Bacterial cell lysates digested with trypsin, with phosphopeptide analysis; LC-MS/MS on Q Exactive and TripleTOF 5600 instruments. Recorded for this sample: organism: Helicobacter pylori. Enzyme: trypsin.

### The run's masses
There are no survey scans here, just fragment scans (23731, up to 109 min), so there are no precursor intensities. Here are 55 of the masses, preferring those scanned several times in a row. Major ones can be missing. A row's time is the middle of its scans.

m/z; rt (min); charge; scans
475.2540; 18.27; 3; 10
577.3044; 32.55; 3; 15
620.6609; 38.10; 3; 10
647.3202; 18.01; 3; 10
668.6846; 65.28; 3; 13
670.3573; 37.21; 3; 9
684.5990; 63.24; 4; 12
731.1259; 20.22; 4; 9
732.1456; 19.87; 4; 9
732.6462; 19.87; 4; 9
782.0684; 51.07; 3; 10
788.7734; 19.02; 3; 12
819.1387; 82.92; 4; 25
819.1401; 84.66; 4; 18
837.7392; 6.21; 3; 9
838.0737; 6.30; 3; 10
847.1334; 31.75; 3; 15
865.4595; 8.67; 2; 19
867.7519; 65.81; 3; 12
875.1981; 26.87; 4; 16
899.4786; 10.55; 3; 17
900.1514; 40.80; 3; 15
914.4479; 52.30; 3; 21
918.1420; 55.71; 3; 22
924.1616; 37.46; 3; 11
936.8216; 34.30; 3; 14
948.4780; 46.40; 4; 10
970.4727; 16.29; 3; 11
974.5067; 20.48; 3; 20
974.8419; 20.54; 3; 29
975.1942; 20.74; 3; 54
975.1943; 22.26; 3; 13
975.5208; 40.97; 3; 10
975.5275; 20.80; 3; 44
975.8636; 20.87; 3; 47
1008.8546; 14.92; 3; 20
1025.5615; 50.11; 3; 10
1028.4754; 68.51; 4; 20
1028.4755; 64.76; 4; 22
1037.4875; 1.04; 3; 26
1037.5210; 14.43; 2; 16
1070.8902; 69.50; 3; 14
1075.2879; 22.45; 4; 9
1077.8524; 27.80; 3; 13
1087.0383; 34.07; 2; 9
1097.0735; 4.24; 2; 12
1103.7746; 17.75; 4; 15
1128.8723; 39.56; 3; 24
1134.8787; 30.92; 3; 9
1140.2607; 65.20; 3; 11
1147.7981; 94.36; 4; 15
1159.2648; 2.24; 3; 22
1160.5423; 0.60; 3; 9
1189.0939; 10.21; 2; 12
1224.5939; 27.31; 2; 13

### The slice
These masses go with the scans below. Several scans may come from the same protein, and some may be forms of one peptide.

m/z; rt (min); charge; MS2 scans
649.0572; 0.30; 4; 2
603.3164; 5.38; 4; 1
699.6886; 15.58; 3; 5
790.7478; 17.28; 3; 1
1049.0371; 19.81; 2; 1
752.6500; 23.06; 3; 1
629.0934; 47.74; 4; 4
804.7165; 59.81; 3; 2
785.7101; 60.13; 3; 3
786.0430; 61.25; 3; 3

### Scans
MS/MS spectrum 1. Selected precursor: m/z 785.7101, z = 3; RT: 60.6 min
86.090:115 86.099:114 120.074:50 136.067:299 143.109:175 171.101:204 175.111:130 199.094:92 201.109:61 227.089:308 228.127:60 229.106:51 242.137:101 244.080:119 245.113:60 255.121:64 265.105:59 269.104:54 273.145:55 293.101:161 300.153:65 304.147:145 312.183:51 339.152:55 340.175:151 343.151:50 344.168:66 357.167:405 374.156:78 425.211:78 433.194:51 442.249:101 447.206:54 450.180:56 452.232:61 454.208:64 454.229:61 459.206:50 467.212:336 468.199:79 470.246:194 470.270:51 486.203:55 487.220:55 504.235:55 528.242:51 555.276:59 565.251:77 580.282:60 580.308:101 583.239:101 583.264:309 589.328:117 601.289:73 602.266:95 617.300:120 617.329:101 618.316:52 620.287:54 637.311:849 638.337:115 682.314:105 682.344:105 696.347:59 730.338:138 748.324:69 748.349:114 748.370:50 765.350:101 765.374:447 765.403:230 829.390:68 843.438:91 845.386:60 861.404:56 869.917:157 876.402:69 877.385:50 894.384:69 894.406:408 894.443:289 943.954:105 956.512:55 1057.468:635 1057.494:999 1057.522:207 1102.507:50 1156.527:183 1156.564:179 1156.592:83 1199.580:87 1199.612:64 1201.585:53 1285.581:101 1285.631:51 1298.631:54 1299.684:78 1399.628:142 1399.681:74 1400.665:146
Peptide call: GLADIFPEINEVYEQGLYER (prob. 0.99)
Labelled peaks: 1057.494 [y8] | 894.443 [y7] | 765.403 [y6] | 1156.564 [y9] | 869.917 [y14++] | 1399.628 [y11] | 86.099 [imm. L/I] | 748.349 [y12-NH3++] | 682.344 [internal PEINEV] | 580.308 [y4] | 617.329 [b6] | 1285.581 [y10] | 843.438 [b8] | 1199.580 [b11] | 300.153 [internal LAD] | 454.229 [internal PEIN] | 861.404 [y14-NH3++] | 956.512 [b9] | 470.270 [b5] | 748.370 [y6-NH3]

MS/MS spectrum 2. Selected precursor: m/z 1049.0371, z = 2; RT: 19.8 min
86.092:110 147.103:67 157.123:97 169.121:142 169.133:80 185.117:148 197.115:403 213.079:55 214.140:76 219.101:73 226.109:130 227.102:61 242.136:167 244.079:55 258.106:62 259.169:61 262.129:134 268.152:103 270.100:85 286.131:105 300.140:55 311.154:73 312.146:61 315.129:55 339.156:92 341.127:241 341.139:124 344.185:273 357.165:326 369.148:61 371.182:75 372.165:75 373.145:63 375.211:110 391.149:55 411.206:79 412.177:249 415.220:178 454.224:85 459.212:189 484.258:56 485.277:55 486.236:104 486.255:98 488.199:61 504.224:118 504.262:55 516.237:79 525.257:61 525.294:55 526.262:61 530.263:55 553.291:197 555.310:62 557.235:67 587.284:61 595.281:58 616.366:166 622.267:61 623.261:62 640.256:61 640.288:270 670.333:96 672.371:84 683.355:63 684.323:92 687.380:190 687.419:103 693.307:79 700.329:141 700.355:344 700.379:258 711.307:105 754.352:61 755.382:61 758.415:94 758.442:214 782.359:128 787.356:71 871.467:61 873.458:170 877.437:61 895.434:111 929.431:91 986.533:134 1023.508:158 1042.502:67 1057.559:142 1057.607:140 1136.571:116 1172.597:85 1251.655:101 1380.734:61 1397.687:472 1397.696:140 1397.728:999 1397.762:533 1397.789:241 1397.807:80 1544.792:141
Peptide call: ALGDPVFPQDALDAALQIDK (prob. 0.90)
Labelled peaks: 1397.728 [y13] | 700.355 [b7] | 640.288 [internal PQDALD] | 412.177 [internal PQDA] | 758.442 [y7] | 553.291 [b6] | 873.458 [y8] | 616.366 [y5] | 1544.792 [y14] | 1057.607 [y10] | 986.533 [y9] | 341.139 [internal PQD] | 486.255 [y4-NH3] | 339.156 [b4-H2O] | 684.323 [internal PVFPQD] | 454.224 [b5] | 1172.597 [y11] | 258.106 [internal DAA] | 525.257 [internal PQDAL] | 485.277 [y4-H2O] | 525.294 [a6]

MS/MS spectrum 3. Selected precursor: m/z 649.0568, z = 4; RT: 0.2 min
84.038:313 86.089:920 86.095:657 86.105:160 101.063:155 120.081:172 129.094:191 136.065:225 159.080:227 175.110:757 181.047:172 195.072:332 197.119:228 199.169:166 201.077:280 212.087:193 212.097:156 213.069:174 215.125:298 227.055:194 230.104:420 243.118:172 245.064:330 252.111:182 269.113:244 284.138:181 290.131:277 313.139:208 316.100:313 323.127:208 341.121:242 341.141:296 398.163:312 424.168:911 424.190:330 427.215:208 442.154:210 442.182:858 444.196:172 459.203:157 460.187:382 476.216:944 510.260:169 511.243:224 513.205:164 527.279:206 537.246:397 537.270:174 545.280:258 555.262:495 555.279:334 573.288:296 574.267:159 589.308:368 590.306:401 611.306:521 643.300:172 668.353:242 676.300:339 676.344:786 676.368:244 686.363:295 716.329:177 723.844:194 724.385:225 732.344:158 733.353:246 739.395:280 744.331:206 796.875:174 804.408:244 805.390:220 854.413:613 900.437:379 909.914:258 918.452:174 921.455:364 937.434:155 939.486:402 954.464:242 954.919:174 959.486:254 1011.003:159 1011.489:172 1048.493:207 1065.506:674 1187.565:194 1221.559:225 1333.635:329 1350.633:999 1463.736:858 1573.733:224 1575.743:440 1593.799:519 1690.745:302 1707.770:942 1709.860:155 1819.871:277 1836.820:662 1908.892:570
Peptide call: ETQTLIAEDELERFNQSLWDR (prob. 0.99)
Labelled peaks: 1350.633 [y10] | 476.216 [y3] | 1463.736 [y11] | 676.344 [y5] | 1065.506 [y8] | 1836.820 [y14] | 86.095 [imm. L/I] | 854.413 [y13++] | 611.306 [y9++] | 1575.743 [y12-NH3] | 230.104 [y3-NH3++] | 900.437 [y7-H2O] | 589.308 [y4] | 555.279 [b5-H2O] | 1333.635 [y10-NH3] | 341.141 [b3-H2O] | 573.288 [b5] | 686.363 [b6] | 739.395 [b7-H2O] | 909.914 [y14-H2O++] | 804.408 [y6] | 668.353 [b6-H2O] | 954.464 [y15++] | 1048.493 [y8-NH3] | 918.452 [y7] | 120.081 [imm. F] | 1011.003 [y16++] | 459.203 [y3-NH3]

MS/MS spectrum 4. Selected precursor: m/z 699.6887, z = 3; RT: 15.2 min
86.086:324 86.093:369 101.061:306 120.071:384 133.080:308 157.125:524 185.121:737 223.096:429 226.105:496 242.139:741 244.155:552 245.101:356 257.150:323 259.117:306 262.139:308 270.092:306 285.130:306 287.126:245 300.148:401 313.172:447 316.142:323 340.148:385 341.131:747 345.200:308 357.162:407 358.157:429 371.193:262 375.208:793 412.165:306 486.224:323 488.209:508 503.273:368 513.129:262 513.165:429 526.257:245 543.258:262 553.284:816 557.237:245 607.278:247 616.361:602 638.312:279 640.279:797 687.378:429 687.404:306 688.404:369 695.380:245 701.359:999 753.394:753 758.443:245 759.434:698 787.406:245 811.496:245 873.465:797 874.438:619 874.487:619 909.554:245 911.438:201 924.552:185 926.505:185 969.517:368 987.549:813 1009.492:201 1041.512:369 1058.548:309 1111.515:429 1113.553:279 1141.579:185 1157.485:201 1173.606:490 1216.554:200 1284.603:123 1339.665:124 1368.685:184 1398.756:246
Same neutral mass as scan 2, in a different charge state, but 5 min earlier. Recurring here: scan 2's y5, y7 and y8.
Peptide call: ALGDPVFPQDALDAALQIDK (prob. 0.90)
Labelled peaks: 873.465 [y8] | 616.361 [y5] | 503.273 [y4] | 969.517 [y9-NH3] | 262.139 [y2] | 687.404 [y6] | 758.443 [y7] | 1339.665 [b13]

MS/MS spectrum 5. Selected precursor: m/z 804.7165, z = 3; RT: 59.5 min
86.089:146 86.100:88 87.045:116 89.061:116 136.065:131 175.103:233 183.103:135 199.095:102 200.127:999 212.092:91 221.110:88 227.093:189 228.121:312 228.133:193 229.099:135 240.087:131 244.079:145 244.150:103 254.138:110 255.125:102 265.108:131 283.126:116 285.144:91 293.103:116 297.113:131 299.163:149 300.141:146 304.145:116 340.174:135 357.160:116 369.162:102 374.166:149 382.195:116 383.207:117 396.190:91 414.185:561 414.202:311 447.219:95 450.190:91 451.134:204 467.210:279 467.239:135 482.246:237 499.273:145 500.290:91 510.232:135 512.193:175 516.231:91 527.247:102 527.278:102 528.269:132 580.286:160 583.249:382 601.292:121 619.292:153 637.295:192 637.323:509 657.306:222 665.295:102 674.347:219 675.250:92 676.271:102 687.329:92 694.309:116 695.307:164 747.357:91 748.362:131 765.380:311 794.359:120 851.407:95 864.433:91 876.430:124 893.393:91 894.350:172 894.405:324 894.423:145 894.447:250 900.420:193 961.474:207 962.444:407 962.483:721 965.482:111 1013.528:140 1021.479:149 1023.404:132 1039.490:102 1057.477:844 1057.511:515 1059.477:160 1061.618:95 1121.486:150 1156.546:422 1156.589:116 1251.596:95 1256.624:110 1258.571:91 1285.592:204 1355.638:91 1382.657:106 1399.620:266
Compared with scan 1, this peptide measures about 57.02 Da heavier. Recurring here: that scan's y7, y8, y9, y10 and y11. Moved by the same mass: scan 1's b5 to 527.278, b6 to 674.347, b9 to 1013.528, b11 to 1256.624, y4 to 637.323 (y5 here).
Peptide call: [+57.0215]-GLADIFPEINEVYEQGLYER (prob. 0.70)
Labelled peaks: 1057.477 [y8] | 1057.511 [y17++] | 637.323 [y5] | 1156.546 [y9] | 414.202 [b4] | 765.380 [y6] | 1399.620 [y11] | 674.347 [b6] | 1285.592 [y10] | 228.133 [b2] | 299.163 [b3] | 374.166 [internal FPE] | 894.423 [y7] | 1013.528 [b9] | 748.362 [y6-NH3] | 876.430 [y7-H2O] | 1256.624 [b11] | 527.278 [b5] | 1039.490 [y8-H2O] | 447.219 [internal ADIF] | 450.190 [y3-NH3] | 396.190 [b4-H2O]

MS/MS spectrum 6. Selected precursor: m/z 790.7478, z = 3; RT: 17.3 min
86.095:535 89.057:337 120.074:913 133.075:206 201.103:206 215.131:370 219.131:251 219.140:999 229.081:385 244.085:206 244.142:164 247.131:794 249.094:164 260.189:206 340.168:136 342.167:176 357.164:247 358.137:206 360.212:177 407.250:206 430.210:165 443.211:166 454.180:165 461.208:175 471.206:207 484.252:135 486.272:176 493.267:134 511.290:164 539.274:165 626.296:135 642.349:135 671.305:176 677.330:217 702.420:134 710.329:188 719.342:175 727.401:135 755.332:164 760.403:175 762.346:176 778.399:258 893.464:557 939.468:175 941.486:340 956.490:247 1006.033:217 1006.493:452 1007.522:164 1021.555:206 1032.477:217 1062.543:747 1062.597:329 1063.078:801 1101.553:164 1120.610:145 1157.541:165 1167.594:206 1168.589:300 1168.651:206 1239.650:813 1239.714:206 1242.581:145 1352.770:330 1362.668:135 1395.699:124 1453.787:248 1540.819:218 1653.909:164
Peptide call: FVLENNLSTIAFKDELEFLK (prob. 0.90)
Labelled peaks: 1239.650 [y10] | 893.464 [y7] | 86.095 [imm. L/I] | 941.486 [y16++] | 1352.770 [y11] | 1453.787 [y12] | 1540.819 [y13] | 1006.033 [y17++] | 358.137 [internal ENN] | 1021.555 [y8] | 511.290 [y8++] | 1653.909 [y14] | 727.401 [y12++]

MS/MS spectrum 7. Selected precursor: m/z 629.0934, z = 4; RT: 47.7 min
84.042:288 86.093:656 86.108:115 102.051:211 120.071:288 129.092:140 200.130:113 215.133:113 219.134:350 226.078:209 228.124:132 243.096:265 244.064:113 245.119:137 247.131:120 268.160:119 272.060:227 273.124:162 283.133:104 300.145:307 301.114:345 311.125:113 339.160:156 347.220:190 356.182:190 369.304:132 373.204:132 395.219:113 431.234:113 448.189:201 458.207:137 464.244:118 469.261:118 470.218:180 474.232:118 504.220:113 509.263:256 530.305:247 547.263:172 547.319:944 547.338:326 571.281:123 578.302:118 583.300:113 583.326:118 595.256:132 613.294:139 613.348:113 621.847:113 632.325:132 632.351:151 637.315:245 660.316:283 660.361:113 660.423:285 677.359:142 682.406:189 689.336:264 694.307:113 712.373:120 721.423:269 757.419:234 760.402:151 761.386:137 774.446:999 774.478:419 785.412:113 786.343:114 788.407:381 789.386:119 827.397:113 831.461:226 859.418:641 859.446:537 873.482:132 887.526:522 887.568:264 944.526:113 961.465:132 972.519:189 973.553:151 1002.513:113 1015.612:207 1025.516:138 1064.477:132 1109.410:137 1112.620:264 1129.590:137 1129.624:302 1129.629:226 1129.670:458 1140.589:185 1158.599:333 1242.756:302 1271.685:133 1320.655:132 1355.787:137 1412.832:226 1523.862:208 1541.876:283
Peptide call: VFYHLQAIEGLLNQLNIPFKR (prob. 0.99)
Labelled peaks: 859.446 [b7] | 788.407 [b6] | 1158.599 [b10] | 547.338 [y4] | 1242.756 [y10] | 660.423 [y5] | 1541.876 [y13] | 1112.620 [y9-NH3] | 530.305 [y4-NH3] | 1129.629 [y9] | 1412.832 [y12] | 1523.862 [y13-H2O] | 1015.612 [y8] | 972.519 [b8] | 1140.589 [b10-H2O] | 547.263 [b4] | 1271.685 [b11] | 571.281 [b10-NH3++] | 613.348 [y10-NH3++] | 660.361 [b5]

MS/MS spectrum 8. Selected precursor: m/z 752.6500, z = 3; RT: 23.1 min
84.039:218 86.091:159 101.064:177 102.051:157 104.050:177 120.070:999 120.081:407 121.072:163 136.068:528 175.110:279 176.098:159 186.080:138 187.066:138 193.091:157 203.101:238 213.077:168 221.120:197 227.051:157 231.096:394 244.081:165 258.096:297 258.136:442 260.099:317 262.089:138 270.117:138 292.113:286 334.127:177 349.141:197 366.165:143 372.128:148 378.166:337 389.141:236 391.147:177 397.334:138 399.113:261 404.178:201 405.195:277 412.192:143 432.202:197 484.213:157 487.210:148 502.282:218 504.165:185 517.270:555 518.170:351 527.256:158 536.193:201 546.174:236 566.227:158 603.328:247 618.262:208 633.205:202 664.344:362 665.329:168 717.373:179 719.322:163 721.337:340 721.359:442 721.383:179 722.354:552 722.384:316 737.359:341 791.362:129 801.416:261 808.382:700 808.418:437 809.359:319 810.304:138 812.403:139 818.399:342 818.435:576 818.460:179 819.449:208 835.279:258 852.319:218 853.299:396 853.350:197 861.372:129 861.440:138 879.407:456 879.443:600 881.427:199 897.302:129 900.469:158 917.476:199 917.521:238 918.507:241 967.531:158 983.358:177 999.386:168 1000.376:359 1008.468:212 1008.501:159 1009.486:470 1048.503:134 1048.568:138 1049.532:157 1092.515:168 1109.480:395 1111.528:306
Peptide call: MEENYDAFFTEASGFLNDR (prob. 0.75) / MQENYDAFFTEASGFLNDR with an M+1 precursor (prob. 0.15)
More than one sequence is compatible with the scan.
Labelled peaks, assuming the first: 808.382 [y7] | 879.443 [y8] | 517.270 [y4] | 721.359 [y6] | 120.081 [imm. F] | 853.299 [b7] | 664.344 [y5] | 1000.376 [b8] | 835.279 [b7-H2O] | 1008.468 [y9] | 504.165 [b4] | 983.358 [b8-NH3] | 104.050 [imm. M] | 1092.515 [y10-NH3] | 372.128 [b3-H2O] | 791.362 [y7-NH3]

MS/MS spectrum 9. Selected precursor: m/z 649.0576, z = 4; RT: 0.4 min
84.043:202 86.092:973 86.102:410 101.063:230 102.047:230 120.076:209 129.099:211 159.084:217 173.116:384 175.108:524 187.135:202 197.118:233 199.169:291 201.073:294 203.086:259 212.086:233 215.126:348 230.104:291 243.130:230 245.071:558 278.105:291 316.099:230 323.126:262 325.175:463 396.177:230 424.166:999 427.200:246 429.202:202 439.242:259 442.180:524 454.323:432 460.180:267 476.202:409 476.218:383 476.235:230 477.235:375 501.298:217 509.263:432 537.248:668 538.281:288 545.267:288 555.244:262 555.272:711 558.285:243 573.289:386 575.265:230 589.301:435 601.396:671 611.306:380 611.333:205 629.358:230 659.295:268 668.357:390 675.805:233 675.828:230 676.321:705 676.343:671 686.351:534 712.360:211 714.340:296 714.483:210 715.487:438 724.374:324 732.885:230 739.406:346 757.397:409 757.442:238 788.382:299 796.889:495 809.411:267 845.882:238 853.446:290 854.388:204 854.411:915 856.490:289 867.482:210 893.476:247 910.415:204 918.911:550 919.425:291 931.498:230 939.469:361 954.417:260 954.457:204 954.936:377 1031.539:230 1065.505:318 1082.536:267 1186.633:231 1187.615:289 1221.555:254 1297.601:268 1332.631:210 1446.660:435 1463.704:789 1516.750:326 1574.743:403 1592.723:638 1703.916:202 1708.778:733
The same precursor as scan 3 and at about the same time. Recurring here: that scan's y3, y4, y5, y8, y9++, y11, y13++ and y15++.
Peptide call: ETQTLIAEDELERFNQSLWDR (prob. 0.99)
Labelled peaks: 854.411 [y13++] | 1463.704 [y11] | 555.272 [b5-H2O] | 676.343 [y5] | 918.911 [y14++] | 796.889 [y12++] | 589.301 [y4] | 757.397 [b7] | 1574.743 [y12-H2O] | 668.357 [b6-H2O] | 573.289 [b5] | 476.218 [y3] | 611.306 [y9++] | 739.406 [b7-H2O] | 1065.505 [y8] | 788.382 [y19+++] | 230.104 [y3-NH3++] | 845.882 [y13-NH3++] | 675.828 [y10++] | 1332.631 [y10-H2O] | 910.415 [y14-NH3++] | 954.457 [y15++] | 84.043 [imm. E-H2O]

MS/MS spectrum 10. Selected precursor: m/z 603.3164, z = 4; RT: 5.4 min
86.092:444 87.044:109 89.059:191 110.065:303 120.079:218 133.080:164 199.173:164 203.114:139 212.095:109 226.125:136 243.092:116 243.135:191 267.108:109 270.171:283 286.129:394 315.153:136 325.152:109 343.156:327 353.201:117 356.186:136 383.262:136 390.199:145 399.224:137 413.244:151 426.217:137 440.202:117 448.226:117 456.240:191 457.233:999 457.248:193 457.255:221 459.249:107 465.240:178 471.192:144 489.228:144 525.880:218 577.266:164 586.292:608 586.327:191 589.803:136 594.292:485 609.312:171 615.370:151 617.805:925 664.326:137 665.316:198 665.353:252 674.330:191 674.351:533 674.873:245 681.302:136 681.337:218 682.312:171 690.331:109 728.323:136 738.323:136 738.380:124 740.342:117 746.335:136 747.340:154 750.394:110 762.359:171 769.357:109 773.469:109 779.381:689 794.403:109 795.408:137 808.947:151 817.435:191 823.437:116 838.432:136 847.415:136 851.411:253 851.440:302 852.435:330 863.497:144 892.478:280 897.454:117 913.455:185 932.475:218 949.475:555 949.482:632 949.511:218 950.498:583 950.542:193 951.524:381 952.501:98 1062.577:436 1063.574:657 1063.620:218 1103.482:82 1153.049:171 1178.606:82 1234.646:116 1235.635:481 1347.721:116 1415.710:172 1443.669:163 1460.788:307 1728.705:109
Peptide call: NKSGFFIGVILGDIGINAHPNAR (prob. 0.99)
Labelled peaks: 779.381 [y7] | 1063.574 [b10] | 949.482 [y9] | 950.498 [b9] | 674.351 [y13++] | 1062.577 [y10] | 1460.788 [y14] | 851.440 [b8] | 892.478 [y8] | 665.353 [y6] | 674.873 [b13++] | 457.255 [y4] | 932.475 [y9-NH3] | 120.079 [imm. F] | 681.337 [b6] | 762.359 [y7-NH3] | 609.312 [y12-NH3++] | 808.947 [y16++] | 390.199 [y7++] | 399.224 [internal ILGD] | 426.217 [b8++] | 1234.646 [y12] | 1347.721 [y13]

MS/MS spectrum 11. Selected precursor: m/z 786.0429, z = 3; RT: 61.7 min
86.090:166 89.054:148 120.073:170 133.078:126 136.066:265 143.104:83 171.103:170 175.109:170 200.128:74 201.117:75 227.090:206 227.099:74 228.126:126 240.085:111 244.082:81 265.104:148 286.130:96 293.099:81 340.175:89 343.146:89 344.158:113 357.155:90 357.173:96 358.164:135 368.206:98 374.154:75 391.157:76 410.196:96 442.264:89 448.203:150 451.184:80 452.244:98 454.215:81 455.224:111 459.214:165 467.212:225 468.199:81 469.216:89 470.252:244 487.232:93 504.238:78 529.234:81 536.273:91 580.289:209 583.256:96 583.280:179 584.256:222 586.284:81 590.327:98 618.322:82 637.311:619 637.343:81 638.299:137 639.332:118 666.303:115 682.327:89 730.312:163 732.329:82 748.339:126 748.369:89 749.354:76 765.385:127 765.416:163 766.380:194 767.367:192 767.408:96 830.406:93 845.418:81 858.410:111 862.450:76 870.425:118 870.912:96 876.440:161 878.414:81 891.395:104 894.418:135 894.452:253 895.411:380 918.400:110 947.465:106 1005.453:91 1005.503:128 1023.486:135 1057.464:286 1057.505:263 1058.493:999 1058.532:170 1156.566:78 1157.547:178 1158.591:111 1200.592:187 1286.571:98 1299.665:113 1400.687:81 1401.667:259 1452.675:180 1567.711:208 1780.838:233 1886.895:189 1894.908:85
Peptide call: GLADIFPEIN[+0.9840]EVYEQGLYER (prob. 0.30) / GLADIFPEINEVYEQ[+0.9840]GLYER (prob. 0.15)
The site of the modification is ambiguous.
Labelled peaks, assuming the first: 1057.505 [y8] | 470.252 [b5] | 1886.895 [y15] | 1200.592 [b11] | 876.440 [y7-H2O] | 894.418 [y7] | 765.385 [y6] | 870.425 [y14++] | 1299.665 [b12] | 452.244 [b5-H2O] | 357.173 [b4] | 748.369 [y6-NH3] | 637.343 [y5] | 1156.566 [y9]

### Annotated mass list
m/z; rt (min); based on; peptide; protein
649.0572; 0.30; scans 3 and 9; ETQTLIAEDELERFNQSLWDR; ParB/RepB/Spo0J family partition protein (A0A438ZE14)
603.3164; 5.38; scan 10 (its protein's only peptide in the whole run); NKSGFFIGVILGDIGINAHPNAR; Membrane protein (A0A1A9H839) (rests on one peptide)
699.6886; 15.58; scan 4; ALGDPVFPQDALDAALQIDK; Uncharacterized protein (A0AAE7P7T9)
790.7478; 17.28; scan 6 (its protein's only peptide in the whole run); FVLENNLSTIAFKDELEFLK; a variant or close relative of Protein hydE (A0AAE7ASX4) (rests on one peptide)
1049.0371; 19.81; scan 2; ALGDPVFPQDALDAALQIDK; Uncharacterized protein (A0AAE7P7T9)
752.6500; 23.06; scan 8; MEENYDAFFTEASGFLNDR (uncertain); D-lactate dehydrogenase (cytochrome) (A0ABD7CDB4) (or a close relative), if the peptide is right
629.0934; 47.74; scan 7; VFYHLQAIEGLLNQLNIPFKR; Purine-nucleoside phosphorylase (A0ABD7CBY2)
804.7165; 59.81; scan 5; [+57.0215]-GLADIFPEINEVYEQGLYER (uncertain); ParB/RepB/Spo0J family partition protein (A0A438ZE14), if the peptide is right
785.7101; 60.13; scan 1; GLADIFPEINEVYEQGLYER; ParB/RepB/Spo0J family partition protein (A0A438ZE14)
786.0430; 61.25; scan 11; GLADIFPEIN[+0.9840]EVYEQGLYER (only a guess); ParB/RepB/Spo0J family partition protein (A0A438ZE14), if the peptide is right

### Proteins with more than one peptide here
- Scans 1, 3 and 9: 2 peptides of ParB/RepB/Spo0J family partition protein (EC574_07575, A0A438ZE14). These scans cover residues 10-29 and 239-259 of its 290 residues. Scans 5 and 11 may belong here too.